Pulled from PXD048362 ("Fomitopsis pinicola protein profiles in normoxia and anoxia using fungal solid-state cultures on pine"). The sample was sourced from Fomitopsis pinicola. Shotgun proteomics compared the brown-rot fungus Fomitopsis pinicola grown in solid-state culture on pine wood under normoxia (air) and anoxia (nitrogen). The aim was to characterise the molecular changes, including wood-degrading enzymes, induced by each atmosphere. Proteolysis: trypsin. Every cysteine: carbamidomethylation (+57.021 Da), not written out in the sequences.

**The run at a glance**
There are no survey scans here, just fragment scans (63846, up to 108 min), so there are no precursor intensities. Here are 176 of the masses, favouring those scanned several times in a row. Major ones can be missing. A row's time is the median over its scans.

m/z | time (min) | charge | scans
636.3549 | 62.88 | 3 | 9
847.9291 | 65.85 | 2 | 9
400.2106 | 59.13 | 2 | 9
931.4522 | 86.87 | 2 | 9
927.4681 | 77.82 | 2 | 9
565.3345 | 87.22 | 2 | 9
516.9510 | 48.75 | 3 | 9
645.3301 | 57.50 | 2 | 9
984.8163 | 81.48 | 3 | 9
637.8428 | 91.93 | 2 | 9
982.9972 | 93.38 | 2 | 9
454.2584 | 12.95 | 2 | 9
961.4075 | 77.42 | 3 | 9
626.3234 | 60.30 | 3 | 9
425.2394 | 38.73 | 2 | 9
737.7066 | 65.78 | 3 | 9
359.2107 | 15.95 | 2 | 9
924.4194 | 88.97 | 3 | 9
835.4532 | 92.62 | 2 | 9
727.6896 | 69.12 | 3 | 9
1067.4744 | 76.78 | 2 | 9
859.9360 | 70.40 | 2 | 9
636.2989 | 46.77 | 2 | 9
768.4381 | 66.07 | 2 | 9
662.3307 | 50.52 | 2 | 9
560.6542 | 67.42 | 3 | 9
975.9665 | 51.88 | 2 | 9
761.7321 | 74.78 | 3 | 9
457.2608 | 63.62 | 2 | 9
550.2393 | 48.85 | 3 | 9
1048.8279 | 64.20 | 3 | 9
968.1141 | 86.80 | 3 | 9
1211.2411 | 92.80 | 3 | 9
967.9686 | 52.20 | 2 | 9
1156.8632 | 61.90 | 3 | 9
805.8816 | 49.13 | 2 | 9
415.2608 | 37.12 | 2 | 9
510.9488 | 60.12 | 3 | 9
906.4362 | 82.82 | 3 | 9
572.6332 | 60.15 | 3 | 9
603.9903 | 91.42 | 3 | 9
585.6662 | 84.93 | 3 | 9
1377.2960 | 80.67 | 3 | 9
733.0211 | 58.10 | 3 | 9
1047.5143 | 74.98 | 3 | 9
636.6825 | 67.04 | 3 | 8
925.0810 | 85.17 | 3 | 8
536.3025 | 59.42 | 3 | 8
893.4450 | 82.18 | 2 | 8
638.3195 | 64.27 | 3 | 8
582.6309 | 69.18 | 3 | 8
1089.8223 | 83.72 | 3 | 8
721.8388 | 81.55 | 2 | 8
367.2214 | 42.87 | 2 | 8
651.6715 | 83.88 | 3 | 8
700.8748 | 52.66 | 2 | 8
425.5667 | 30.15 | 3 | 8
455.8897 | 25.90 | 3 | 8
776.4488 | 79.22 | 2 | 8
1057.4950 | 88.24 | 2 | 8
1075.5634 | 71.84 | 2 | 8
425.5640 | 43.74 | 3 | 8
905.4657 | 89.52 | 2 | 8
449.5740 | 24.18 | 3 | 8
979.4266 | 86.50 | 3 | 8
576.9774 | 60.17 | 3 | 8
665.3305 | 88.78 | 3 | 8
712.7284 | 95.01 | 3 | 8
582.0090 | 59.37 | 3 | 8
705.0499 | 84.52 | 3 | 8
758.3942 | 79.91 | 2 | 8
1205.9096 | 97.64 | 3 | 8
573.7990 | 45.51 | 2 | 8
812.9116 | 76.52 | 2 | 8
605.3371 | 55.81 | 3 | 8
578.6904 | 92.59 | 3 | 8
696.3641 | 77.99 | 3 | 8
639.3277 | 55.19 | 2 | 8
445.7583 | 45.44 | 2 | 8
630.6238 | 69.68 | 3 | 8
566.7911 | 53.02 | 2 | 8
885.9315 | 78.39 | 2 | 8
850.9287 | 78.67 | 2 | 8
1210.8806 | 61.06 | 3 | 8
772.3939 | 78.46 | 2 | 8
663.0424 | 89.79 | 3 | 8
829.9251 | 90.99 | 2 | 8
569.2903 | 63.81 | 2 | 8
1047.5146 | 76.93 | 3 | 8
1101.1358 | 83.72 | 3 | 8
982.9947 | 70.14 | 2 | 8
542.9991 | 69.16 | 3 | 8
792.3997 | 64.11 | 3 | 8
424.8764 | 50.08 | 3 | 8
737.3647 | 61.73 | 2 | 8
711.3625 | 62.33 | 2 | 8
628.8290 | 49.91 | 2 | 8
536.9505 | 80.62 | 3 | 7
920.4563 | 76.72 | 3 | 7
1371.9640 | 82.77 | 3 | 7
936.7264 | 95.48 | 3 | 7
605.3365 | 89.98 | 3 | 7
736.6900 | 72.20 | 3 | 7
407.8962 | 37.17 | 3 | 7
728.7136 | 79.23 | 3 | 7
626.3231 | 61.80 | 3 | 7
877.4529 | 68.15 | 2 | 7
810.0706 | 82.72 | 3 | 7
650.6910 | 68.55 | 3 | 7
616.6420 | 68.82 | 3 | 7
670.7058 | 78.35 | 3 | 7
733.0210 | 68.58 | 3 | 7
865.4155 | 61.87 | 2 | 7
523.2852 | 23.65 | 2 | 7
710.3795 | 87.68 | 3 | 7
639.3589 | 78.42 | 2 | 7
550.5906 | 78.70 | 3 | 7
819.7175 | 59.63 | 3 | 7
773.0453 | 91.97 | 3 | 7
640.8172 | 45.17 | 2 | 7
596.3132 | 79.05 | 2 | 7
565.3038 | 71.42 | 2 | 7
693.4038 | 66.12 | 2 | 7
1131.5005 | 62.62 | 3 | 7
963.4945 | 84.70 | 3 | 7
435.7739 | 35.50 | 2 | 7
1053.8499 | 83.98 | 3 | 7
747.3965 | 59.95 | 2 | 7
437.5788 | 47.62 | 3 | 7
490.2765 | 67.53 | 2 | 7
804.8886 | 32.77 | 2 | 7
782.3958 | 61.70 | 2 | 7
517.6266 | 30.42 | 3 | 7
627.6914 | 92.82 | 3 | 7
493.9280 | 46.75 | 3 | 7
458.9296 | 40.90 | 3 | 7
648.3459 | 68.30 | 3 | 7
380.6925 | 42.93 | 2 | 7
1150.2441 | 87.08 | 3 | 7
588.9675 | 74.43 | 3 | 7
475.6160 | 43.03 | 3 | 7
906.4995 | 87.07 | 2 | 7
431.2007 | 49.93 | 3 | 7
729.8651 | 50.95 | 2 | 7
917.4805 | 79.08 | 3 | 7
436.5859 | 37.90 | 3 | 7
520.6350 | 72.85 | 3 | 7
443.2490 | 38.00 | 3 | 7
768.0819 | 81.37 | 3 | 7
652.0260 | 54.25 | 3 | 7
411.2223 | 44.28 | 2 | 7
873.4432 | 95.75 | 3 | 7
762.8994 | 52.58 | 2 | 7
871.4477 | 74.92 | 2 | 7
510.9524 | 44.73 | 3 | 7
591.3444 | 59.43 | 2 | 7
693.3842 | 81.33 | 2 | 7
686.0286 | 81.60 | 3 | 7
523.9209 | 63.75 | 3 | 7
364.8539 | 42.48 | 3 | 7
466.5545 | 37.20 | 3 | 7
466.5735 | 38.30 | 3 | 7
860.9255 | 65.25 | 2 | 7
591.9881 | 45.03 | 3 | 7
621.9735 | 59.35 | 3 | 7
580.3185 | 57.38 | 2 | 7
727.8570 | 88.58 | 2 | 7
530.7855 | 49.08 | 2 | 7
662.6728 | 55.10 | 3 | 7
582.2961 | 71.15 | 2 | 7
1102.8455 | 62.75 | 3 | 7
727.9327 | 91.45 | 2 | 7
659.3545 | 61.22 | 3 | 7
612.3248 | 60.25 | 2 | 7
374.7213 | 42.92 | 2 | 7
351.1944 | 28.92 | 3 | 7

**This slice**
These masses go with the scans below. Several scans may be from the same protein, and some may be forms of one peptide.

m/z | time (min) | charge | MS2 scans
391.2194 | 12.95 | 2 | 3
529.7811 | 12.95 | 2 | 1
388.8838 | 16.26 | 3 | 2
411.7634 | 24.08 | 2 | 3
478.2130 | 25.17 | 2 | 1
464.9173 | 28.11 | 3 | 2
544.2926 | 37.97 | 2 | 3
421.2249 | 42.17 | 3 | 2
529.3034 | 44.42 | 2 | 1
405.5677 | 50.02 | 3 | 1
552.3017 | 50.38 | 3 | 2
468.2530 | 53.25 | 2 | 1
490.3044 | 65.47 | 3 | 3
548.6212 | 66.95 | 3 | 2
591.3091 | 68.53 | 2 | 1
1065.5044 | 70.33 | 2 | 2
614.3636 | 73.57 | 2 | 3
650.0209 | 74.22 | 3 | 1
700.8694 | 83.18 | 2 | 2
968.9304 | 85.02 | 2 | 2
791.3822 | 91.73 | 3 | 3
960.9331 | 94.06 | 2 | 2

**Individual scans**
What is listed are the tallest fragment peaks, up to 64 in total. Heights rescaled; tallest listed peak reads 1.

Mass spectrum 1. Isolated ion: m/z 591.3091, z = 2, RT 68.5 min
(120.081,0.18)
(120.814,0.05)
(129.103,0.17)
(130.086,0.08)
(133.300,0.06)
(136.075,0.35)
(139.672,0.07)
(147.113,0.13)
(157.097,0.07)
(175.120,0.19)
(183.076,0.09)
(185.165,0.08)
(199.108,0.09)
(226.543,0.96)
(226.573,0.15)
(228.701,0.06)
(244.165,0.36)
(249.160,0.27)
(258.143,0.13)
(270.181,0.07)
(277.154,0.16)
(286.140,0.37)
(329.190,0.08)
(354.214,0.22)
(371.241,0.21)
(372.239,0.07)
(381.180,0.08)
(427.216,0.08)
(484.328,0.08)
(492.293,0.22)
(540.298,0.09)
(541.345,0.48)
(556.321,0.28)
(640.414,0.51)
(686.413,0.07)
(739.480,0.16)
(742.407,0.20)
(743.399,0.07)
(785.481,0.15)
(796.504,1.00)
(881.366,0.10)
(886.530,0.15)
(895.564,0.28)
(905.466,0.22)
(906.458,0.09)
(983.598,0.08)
Annotated peaks:
* 136.08 = immonium Y
* 175.12 = y1
* 249.16 = a2
* 277.15 = b2
* 329.19 = y3
* 556.32 = y6
* 742.41 = y7
* 905.47 = y8
Match: LYYWGGIPGR
How sure: 99%
Looks chimeric with: GDIVGVVGIPVR [z=2] - b3 286.14, y3 371.24, y4 484.33, y5 541.35, y6 640.41, y7 739.48, y8 796.50

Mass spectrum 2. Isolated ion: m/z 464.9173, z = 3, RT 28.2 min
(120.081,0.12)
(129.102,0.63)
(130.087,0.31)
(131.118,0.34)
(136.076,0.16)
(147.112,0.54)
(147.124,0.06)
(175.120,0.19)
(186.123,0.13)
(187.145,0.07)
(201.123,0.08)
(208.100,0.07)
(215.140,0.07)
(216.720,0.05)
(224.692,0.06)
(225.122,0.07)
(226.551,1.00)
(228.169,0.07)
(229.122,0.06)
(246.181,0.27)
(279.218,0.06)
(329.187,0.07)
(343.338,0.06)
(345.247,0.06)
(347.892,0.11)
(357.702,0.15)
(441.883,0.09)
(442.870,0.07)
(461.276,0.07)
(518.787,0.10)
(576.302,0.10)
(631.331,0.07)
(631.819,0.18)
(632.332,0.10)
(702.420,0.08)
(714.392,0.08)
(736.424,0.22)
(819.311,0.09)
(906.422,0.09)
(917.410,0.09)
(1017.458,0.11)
Annotated peaks:
* 129.10 = y1-H2O
* 130.09 = y1-NH3
* 136.08 = immonium Y
* 147.11 = y1
* 225.12 = b2-NH3
* 228.17 = y2-H2O
* 246.18 = y2
* 329.19 = a3
* 345.25 = y3
* 461.28 = y8^2
* 518.79 = y9^2
* 576.30 = y10^2
* 631.33 = y11-H2O^2
* 631.82 = y11-NH3^2
* 736.42 = y6
Match: LQDDGKYEVVVK
How sure: 99%

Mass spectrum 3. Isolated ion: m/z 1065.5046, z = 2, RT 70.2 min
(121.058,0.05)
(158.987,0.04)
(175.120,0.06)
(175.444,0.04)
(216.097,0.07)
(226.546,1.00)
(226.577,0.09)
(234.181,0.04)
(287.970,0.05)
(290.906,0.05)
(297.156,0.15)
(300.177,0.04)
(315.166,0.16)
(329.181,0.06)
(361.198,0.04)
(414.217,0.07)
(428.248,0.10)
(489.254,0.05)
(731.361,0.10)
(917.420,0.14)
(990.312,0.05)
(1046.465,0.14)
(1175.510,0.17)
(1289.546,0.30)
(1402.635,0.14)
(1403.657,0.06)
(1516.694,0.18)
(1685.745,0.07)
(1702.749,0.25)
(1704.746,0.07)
Annotated peaks:
* 175.12 = y1
* 216.10 = int(SQ)
* 297.16 = b3-H2O
* 315.17 = b3
* 329.18 = int(SQI)
* 361.20 = y2
* 428.25 = b4
* 489.25 = y4
* 731.36 = y6
* 917.42 = y8
* 1046.47 = y9
* 1175.51 = y10
* 1289.55 = y11
* 1402.64 = y12
* 1516.69 = y13
* 1685.75 = y14-NH3
* 1702.75 = y14
Match: VSQIWNLNEEGEQNGAWR
How sure: 99%

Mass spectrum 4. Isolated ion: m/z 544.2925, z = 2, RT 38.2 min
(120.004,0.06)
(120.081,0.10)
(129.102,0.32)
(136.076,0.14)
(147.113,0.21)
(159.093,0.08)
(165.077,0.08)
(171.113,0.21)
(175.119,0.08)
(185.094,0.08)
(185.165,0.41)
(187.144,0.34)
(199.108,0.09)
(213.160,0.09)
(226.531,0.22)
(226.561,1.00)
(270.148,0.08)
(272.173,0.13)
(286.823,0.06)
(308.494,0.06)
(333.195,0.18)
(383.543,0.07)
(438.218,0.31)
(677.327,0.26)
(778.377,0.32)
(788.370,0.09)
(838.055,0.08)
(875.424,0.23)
Annotated peaks:
* 129.10 = y1-H2O
* 147.11 = y1
* 159.09 = immonium W
* 185.17 = a2
* 213.16 = b2
* 270.15 = int(PTA)
* 333.20 = y2
* 438.22 = y8^2
* 677.33 = y6
* 778.38 = y7
* 875.42 = y8
Match: LVPTASGEWK
How sure: 99%

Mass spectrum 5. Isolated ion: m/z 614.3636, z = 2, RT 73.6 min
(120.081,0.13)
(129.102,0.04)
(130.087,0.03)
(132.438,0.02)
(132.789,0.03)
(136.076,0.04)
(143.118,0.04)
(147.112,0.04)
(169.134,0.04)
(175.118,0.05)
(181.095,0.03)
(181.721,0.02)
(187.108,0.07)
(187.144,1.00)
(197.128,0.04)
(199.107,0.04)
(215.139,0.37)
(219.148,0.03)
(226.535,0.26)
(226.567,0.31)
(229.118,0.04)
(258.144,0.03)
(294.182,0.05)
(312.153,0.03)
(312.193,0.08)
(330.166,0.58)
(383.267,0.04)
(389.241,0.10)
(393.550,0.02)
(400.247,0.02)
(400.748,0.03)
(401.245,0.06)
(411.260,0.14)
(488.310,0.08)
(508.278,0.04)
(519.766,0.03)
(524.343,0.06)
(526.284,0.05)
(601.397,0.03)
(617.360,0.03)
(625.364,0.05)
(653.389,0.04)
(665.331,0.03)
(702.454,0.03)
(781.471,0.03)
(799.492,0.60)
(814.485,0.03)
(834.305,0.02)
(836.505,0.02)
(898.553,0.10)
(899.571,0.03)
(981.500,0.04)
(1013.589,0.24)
Annotated peaks:
* 129.10 = y1-H2O
* 130.09 = y1-NH3
* 147.11 = y1
* 181.10 = int(PT-H2O)
* 187.14 = a2
* 197.13 = b2-H2O
* 199.11 = int(PT)
* 215.14 = b2
* 229.12 = int(LD)
* 258.14 = y2-H2O
* 294.18 = int(PTL-H2O)
* 312.15 = b3-H2O
* 312.19 = int(PTL)
* 330.17 = b3
* 389.24 = y3
* 400.25 = y7^2
* 411.26 = int(VPTL)
* 488.31 = y4
* 508.28 = b5-H2O
* 524.34 = int(PTLVL)
* 526.28 = b5
* 601.40 = y5
* 653.39 = int(PTLVLE)
* 781.47 = y7-H2O
* 799.49 = y7
* 898.55 = y8
* 1013.59 = y9
Match: TLDVPTLVLEK
How sure: 99%

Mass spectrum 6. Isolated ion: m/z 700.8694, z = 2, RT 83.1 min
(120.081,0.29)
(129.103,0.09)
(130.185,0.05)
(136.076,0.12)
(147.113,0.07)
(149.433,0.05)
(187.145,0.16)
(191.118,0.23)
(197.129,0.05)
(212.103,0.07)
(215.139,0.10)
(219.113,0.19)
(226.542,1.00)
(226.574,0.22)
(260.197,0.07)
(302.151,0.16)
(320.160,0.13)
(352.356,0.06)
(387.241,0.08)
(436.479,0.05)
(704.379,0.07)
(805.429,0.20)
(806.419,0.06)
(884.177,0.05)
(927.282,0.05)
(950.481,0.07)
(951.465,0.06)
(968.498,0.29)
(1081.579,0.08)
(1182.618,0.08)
Annotated peaks:
* 120.08 = immonium F
* 129.10 = y1-H2O
* 136.08 = immonium Y
* 147.11 = y1
* 187.15 = int(TL-CO)
* 191.12 = a2
* 197.13 = int(TL-H2O)
* 215.14 = int(TL)
* 219.11 = b2
* 260.20 = y2
* 302.15 = b3-H2O
* 320.16 = b3
* 704.38 = y6
* 805.43 = y7
* 950.48 = y8-H2O
* 951.47 = y8-NH3
* 968.50 = y8
* 1081.58 = y9
* 1182.62 = y10
Match: AFTLYTTLDDLK
How sure: 99%

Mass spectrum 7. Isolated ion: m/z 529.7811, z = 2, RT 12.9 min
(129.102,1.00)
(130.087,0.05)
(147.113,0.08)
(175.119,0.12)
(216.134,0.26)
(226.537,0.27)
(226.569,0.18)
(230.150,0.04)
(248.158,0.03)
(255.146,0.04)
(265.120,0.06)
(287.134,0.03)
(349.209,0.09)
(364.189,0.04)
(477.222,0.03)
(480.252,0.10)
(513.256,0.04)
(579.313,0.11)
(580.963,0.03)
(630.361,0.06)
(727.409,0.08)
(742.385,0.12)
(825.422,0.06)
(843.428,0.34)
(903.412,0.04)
Annotated peaks:
* 129.10 = y1-H2O
* 130.09 = y1-NH3
* 147.11 = y1
* 216.13 = b2
* 230.15 = y2-H2O
* 248.16 = y2
* 349.21 = y3
* 364.19 = int(TYV)
* 480.25 = b4
* 579.31 = b5
* 742.39 = y6
* 825.42 = y7-H2O
* 843.43 = y7
Match: SKTYVMTTK
How sure: 99%

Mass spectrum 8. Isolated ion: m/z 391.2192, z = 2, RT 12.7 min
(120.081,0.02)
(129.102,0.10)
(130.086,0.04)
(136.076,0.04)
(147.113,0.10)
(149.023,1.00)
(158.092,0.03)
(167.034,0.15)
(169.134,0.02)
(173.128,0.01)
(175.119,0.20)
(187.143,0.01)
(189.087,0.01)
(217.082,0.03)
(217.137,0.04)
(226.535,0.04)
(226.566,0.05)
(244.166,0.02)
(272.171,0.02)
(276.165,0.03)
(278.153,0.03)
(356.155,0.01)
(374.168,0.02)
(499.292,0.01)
Annotated peaks:
* 158.09 = y1-NH3
* 175.12 = y1
* 272.17 = y2
* 499.29 = y4
Match: NPAQVPR
How sure: 55%
Lower-ranked matches: other 45%

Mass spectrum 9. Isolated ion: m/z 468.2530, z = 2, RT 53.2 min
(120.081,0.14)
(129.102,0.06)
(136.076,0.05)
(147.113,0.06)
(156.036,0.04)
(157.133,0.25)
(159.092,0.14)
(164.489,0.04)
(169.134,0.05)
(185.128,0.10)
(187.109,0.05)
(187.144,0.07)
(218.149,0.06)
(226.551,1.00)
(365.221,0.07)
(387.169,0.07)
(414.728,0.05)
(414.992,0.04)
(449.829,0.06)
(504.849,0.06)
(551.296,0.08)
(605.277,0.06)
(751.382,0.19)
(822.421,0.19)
Annotated peaks:
* 120.08 = immonium F
* 129.10 = y1-H2O
* 147.11 = y1
* 157.13 = a2
* 159.09 = immonium W
* 185.13 = b2
* 218.15 = y2
* 365.22 = y3
* 387.17 = int(AEW)
* 551.30 = y4
* 751.38 = y6
* 822.42 = y7
Match: IAAEWFAK
How sure: 99%

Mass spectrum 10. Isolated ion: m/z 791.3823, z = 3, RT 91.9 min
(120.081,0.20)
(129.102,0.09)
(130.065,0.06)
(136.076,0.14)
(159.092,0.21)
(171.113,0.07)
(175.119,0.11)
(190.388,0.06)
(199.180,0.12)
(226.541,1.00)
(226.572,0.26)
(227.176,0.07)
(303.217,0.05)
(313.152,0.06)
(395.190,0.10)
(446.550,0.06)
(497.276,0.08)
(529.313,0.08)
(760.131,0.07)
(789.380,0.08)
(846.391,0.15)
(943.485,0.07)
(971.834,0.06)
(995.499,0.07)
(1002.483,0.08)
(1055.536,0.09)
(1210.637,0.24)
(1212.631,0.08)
Annotated peaks:
* 120.08 = immonium F
* 159.09 = immonium W
* 175.12 = y1
* 395.19 = y7^2
* 789.38 = y7
* 846.39 = y8
* 1002.48 = y10
* 1055.54 = b10
Match: GAPHLFGDLFWEGVGPTDVSDR
How sure: 60%
Lower-ranked matches: other 40%

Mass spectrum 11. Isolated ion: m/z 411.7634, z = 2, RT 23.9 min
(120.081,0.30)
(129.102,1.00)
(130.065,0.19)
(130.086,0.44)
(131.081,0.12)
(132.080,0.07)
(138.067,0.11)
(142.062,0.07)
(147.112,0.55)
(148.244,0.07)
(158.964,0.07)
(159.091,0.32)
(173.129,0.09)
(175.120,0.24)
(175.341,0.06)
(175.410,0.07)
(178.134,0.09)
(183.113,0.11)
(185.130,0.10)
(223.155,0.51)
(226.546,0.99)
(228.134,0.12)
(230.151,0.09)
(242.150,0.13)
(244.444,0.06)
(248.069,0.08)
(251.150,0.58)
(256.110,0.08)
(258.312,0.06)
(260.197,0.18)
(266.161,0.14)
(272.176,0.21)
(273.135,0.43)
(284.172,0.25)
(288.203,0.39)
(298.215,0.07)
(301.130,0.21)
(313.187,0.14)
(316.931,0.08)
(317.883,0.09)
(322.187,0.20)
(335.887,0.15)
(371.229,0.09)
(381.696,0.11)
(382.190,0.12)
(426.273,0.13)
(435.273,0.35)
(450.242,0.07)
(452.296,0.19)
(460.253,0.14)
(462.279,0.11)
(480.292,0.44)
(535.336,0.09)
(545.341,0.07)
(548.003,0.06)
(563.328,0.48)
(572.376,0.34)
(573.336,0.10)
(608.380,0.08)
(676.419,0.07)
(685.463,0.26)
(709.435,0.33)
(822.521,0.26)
Annotated peaks:
* 129.10 = y1-H2O
* 130.09 = y1-NH3
* 147.11 = y1
* 223.16 = a2
* 251.15 = b2
* 260.20 = y2
* 298.22 = int(LAL)
* 313.19 = int(ALQ)
* 322.19 = b3
* 371.23 = y3-NH3
* 426.27 = int(LALQ)
* 435.27 = b4
* 535.34 = a5
* 563.33 = b5
* 572.38 = y5
* 676.42 = b6
* 685.46 = y6
* 822.52 = precursor
Match: HLALQIK
How sure: 99%

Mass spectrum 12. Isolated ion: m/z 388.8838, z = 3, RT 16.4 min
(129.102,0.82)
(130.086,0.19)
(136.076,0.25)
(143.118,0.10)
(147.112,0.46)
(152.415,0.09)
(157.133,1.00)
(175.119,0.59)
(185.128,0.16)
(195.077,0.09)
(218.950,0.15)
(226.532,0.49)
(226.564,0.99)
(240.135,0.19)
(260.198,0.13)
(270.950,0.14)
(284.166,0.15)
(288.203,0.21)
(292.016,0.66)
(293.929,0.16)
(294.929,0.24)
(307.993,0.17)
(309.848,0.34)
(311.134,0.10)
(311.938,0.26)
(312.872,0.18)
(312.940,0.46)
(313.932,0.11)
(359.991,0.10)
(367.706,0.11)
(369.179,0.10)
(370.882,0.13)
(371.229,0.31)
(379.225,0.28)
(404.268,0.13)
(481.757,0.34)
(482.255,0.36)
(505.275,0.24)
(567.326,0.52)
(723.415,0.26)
Annotated peaks:
* 136.08 = immonium Y
* 157.13 = a2
* 175.12 = y1
* 185.13 = b2
* 284.17 = y4^2
* 481.76 = y8-H2O^2
* 482.26 = y8-H2O^2 iso1
* 567.33 = y4
* 723.42 = y6
Match: AIQEGVYTKR
How sure: 98%

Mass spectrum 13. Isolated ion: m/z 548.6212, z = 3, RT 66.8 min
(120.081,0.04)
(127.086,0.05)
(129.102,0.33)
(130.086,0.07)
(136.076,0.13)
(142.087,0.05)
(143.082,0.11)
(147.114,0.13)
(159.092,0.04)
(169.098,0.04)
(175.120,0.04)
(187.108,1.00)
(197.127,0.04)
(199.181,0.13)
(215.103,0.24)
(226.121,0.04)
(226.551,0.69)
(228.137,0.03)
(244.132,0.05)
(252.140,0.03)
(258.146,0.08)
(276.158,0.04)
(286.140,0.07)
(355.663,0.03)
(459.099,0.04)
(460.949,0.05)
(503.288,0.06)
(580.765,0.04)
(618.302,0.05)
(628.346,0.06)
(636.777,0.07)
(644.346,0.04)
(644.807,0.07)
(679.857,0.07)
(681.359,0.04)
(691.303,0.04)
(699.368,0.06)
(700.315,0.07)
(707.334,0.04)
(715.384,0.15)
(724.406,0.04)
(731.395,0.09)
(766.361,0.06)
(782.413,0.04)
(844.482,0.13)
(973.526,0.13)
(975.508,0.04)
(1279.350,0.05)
Annotated peaks:
* 129.10 = y1-H2O
* 130.09 = y1-NH3
* 143.08 = int(AA)
* 147.11 = y1
* 187.11 = a2
* 215.10 = b2
* 228.14 = int(NL)
* 244.13 = int(DK)
* 252.14 = y4^2
* 258.15 = a3
* 276.16 = y2
* 286.14 = b3
* 503.29 = y4
* 618.30 = y5
* 644.35 = y11^2
* 679.86 = y12^2
* 715.38 = y13^2
* 731.40 = y6
* 844.48 = y7
* 973.53 = y8
Match: DVAAADKELLDNLEK
How sure: 99%

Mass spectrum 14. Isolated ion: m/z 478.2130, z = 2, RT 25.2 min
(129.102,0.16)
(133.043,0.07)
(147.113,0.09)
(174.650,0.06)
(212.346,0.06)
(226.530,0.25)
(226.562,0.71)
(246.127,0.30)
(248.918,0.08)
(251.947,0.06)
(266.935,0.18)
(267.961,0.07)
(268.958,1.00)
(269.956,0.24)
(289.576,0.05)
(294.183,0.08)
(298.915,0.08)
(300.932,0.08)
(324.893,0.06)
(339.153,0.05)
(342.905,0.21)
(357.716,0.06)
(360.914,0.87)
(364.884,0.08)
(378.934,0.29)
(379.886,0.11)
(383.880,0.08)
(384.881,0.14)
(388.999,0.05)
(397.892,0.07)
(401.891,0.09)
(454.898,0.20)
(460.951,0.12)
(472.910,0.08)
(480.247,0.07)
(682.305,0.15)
Annotated peaks:
* 129.10 = y1-H2O
* 133.04 = a1
* 147.11 = y1
* 246.13 = a2
* 294.18 = y2
* 480.25 = y4
* 682.31 = y6
Match: CISDGEFK
How sure: 90%

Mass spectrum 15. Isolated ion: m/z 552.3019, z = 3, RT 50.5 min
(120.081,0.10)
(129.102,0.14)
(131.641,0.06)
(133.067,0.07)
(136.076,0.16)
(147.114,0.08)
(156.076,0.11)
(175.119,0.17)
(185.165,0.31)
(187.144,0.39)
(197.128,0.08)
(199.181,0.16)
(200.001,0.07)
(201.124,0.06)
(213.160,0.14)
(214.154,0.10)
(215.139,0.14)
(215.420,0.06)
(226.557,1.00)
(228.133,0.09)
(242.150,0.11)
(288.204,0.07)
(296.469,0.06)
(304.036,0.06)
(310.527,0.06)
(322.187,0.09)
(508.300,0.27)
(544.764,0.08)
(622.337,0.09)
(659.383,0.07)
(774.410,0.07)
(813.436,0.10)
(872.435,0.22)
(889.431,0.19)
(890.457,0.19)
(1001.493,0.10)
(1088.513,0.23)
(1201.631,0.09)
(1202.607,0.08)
Annotated peaks:
* 136.08 = immonium Y
* 175.12 = y1
* 185.17 = a2
* 213.16 = b2
* 508.30 = y4
* 544.76 = y9^2
* 622.34 = y5
* 872.44 = y7
* 1001.49 = y8
* 1088.51 = y9
Match: IVQLLSESYNPHVR
How sure: 99%

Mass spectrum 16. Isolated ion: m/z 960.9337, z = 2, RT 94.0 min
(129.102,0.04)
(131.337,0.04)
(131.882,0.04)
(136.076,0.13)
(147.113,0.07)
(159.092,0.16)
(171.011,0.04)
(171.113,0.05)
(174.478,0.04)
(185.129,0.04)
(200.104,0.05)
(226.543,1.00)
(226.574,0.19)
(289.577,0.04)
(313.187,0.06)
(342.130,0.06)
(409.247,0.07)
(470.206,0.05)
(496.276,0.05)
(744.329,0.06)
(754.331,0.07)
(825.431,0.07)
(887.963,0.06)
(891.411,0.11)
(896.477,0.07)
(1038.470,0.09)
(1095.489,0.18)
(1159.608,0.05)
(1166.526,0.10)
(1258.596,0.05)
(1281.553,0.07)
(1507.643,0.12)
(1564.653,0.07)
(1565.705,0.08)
Annotated peaks:
* 136.08 = immonium Y
* 159.09 = immonium W
* 171.11 = b2
* 342.13 = int(PED)
* 470.21 = int(WGPE)
* 744.33 = y6
* 754.33 = y13^2
* 891.41 = y7
* 1038.47 = y8
* 1095.49 = y9
* 1166.53 = y10
* 1281.55 = y11
* 1507.64 = y13
* 1564.65 = y14
Match: LGWGPEDAGFFYSSMTR
How sure: 99%
Looks chimeric with: QAILSETGGGETTSCYTDLASELSYVK [z=3] - y1 147.11, b2 200.10, b3 313.19, y3 409.25, y4 496.28, y7 825.43

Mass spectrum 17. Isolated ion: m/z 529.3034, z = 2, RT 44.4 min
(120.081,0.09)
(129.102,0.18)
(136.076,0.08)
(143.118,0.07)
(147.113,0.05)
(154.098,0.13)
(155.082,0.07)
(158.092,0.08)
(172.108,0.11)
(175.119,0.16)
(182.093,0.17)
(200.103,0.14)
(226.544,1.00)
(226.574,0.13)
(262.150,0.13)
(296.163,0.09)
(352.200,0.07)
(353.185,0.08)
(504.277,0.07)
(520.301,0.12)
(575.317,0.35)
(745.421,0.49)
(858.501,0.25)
Annotated peaks:
* 158.09 = y1-NH3
* 172.11 = a2
* 175.12 = y1
* 182.09 = b2-H2O
* 200.10 = b2
* 262.15 = y2
* 296.16 = b3-NH3
* 352.20 = b4-H2O
* 353.19 = b4-NH3
* 504.28 = y4
* 520.30 = precursor-H2O^2
* 575.32 = y5
* 745.42 = y7
* 858.50 = y8
Match: QAIGIALESR
How sure: 99%

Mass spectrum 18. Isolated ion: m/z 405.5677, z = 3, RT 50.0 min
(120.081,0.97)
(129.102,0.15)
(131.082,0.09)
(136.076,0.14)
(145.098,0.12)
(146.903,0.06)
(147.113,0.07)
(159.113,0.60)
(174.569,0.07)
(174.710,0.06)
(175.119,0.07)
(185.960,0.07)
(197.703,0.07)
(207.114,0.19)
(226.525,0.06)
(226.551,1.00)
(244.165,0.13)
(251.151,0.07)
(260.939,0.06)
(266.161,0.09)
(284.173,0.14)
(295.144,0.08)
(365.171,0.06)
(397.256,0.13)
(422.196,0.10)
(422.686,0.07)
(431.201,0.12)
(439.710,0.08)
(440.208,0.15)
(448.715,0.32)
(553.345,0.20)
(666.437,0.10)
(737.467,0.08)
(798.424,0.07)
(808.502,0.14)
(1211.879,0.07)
Annotated peaks:
* 120.08 = immonium F
* 129.10 = y1-H2O
* 147.11 = y1
* 207.11 = a2
* 266.16 = y2-H2O
* 284.17 = y2
* 397.26 = y3
* 553.35 = y5
* 666.44 = y6
* 737.47 = y7
* 808.50 = y8
Match: FSATAALGVIHK
How sure: 99%

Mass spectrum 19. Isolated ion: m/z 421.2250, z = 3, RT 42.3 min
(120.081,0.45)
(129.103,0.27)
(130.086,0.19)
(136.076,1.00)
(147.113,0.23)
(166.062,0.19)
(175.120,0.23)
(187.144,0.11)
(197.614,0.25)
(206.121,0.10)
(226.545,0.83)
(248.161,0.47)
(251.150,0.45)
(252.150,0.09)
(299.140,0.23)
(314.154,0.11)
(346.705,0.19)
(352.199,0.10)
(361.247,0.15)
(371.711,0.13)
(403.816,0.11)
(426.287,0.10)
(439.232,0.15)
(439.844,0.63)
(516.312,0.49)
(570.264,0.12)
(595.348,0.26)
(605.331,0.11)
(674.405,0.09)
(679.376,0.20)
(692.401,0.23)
Annotated peaks:
* 120.08 = immonium F
* 129.10 = y1-H2O
* 130.09 = y1-NH3
* 147.11 = y1
* 248.16 = y2
* 251.15 = b2
* 346.71 = y6^2
* 352.20 = b3
* 361.25 = y3
* 439.23 = b4
* 595.35 = y5
* 692.40 = y6
Match: IHTSMPSFITK
How sure: 99%

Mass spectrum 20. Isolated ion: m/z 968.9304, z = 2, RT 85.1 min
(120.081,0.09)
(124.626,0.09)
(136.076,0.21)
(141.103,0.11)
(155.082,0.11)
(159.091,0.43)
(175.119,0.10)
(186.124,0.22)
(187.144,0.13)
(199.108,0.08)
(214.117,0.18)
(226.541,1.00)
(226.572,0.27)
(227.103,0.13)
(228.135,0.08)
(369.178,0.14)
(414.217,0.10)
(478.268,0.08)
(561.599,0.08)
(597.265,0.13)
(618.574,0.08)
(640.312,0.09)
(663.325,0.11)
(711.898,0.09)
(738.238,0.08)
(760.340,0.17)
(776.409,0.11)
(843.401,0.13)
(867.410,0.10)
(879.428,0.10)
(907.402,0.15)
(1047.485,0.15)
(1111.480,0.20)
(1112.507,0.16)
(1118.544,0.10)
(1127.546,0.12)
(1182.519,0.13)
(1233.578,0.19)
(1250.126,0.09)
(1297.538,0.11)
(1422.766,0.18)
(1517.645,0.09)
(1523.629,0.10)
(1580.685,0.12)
Relative to scan 16, the neutral mass is about 15.99 Da heavier. Moved by the same mass: scan 16's y6 to 760.34, y7 to 907.40, y9 to 1111.48, y10 to 1182.52, y11 to 1297.54.
Annotated peaks:
* 120.08 = immonium F
* 136.08 = immonium Y
* 159.09 = immonium W
* 175.12 = y1
* 414.22 = b4
* 597.27 = y5
* 640.31 = b6
* 760.34 = y6
* 843.40 = y7-CH4SO
* 907.40 = y7
* 1047.49 = y9-CH4SO
* 1111.48 = y9
* 1182.52 = y10
* 1297.54 = y11
* 1523.63 = y13
* 1580.69 = y14
Match: LGWGPEDAGFFYSSM[Oxidation]TR
How sure: 99%

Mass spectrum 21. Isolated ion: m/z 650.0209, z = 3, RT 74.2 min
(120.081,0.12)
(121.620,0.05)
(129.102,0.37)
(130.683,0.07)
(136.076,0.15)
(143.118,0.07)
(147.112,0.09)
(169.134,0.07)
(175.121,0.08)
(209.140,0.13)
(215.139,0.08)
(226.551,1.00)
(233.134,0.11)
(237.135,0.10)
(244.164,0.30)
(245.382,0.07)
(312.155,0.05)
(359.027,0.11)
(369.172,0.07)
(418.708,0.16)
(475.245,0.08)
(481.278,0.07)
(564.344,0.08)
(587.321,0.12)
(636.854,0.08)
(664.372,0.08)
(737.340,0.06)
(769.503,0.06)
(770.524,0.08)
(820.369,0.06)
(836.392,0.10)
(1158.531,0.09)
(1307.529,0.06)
Annotated peaks:
* 120.08 = immonium F
* 129.10 = y1-H2O
* 147.11 = y1
* 244.16 = y2
* 369.17 = b6^2
* 418.71 = b7^2
* 475.25 = b8^2
* 737.34 = b6
* 836.39 = b7
Match: TFHVDHVIMALGLGGGVPK
How sure: 90%

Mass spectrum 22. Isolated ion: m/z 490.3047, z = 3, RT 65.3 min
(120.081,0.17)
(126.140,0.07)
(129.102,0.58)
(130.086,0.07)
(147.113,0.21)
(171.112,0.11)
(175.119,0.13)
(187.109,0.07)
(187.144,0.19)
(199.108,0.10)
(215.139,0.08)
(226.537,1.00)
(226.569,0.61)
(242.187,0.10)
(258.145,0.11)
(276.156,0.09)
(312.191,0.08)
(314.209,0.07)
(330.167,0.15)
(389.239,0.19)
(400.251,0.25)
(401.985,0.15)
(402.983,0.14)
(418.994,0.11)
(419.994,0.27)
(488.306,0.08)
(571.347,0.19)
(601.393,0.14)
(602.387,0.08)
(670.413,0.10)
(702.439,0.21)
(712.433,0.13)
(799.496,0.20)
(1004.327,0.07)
Relative to scan 5, this peptide measures about 241.18 Da heavier. Recurring here: scan 5's y1, y3, y4, y5, y7 and y7^2. Moved by the same mass: scan 5's b3 to 571.35 (b5 here).
Annotated peaks:
* 129.10 = y1-H2O
* 130.09 = y1-NH3
* 147.11 = y1
* 242.19 = b2
* 258.15 = y2-H2O
* 276.16 = y2
* 312.19 = int(PTL)
* 314.21 = int(TLV)
* 330.17 = int(TLD)
* 389.24 = y3
* 400.25 = y7^2
* 488.31 = y4
* 571.35 = b5
* 601.39 = y5
* 670.41 = b6
* 702.44 = y6
* 799.50 = y7
Match: LKTLDVPTLVLEK
How sure: 99%

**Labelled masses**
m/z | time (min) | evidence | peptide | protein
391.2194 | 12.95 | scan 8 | NPAQVPR (uncertain) | 26S proteasome regulatory subunit RPN2 (S8EID3), if the peptide is right
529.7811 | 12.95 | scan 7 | SKTYVMTTK | FAD/NAD-binding domain-containing protein (S8FBB3)
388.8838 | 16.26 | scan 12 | AIQEGVYTKR | FAD/NAD-binding domain-containing protein (S8FBB3)
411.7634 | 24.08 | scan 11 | HLALQIK | FAD/NAD-binding domain-containing protein (S8FBB3)
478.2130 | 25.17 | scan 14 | CISDGEFK | 26S proteasome regulatory subunit RPN2 (S8EID3)
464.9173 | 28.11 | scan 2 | LQDDGKYEVVVK | FAD/NAD-binding domain-containing protein (S8FBB3)
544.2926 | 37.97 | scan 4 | LVPTASGEWK | FAD/NAD-binding domain-containing protein (S8FBB3)
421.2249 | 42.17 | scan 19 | IHTSMPSFITK | FAD/NAD-binding domain-containing protein (S8FBB3)
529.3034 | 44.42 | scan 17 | QAIGIALESR | 26S proteasome regulatory subunit RPN2 (S8EID3)
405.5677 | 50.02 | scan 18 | FSATAALGVIHK | 26S proteasome regulatory subunit RPN2 (S8EID3)
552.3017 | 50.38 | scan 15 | IVQLLSESYNPHVR | 26S proteasome regulatory subunit RPN2 (S8EID3)
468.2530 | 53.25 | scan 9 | IAAEWFAK | FAD/NAD-binding domain-containing protein (S8FBB3)
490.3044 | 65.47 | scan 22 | LKTLDVPTLVLEK | FAD/NAD-binding domain-containing protein (S8FBB3)
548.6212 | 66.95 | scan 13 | DVAAADKELLDNLEK | FAD/NAD-binding domain-containing protein (S8FBB3)
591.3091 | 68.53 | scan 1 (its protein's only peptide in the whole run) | LYYWGGIPGR | Glutathione transferase (A0A165QWP8) (rests on one peptide)
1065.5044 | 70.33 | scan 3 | VSQIWNLNEEGEQNGAWR | FAD/NAD-binding domain-containing protein (S8FBB3)
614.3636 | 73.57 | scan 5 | TLDVPTLVLEK | FAD/NAD-binding domain-containing protein (S8FBB3)
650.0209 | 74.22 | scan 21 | TFHVDHVIMALGLGGGVPK | FAD/NAD-binding domain-containing protein (S8FBB3)
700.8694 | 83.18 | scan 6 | AFTLYTTLDDLK | FAD/NAD-binding domain-containing protein (S8FBB3)
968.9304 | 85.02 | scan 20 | LGWGPEDAGFFYSSM[Oxidation]TR | FAD/NAD-binding domain-containing protein (S8FBB3)
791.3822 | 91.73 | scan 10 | GAPHLFGDLFWEGVGPTDVSDR (uncertain) | FAD/NAD-binding domain-containing protein (S8FBB3), if the peptide is right
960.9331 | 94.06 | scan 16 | LGWGPEDAGFFYSSMTR | FAD/NAD-binding domain-containing protein (S8FBB3)

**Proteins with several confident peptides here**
- Scans 2, 3, 4, 5, 6, 7, 9, 11, 12, 13, 16, 19, 20, 21 and 22: 14 peptides of FAD/NAD-binding domain-containing protein (FOMPIDRAFT_161661, S8FBB3, Fomitopsis schrenkii). These scans cover residues 52-59, 155-176, 228-240, 310-321, 329-347, 407-415, 439-449, 458-472, 477-493, 566-583 and 606-622 of its 625 residues. Scan 10 may belong here too.
- Scans 14, 15, 17 and 18: 4 peptides of 26S proteasome regulatory subunit RPN2 (FOMPIDRAFT_87589, S8EID3, Fomitopsis schrenkii). These scans cover residues 146-163, 371-382 and 618-631 of its 1001 residues. Scan 8 may belong here too.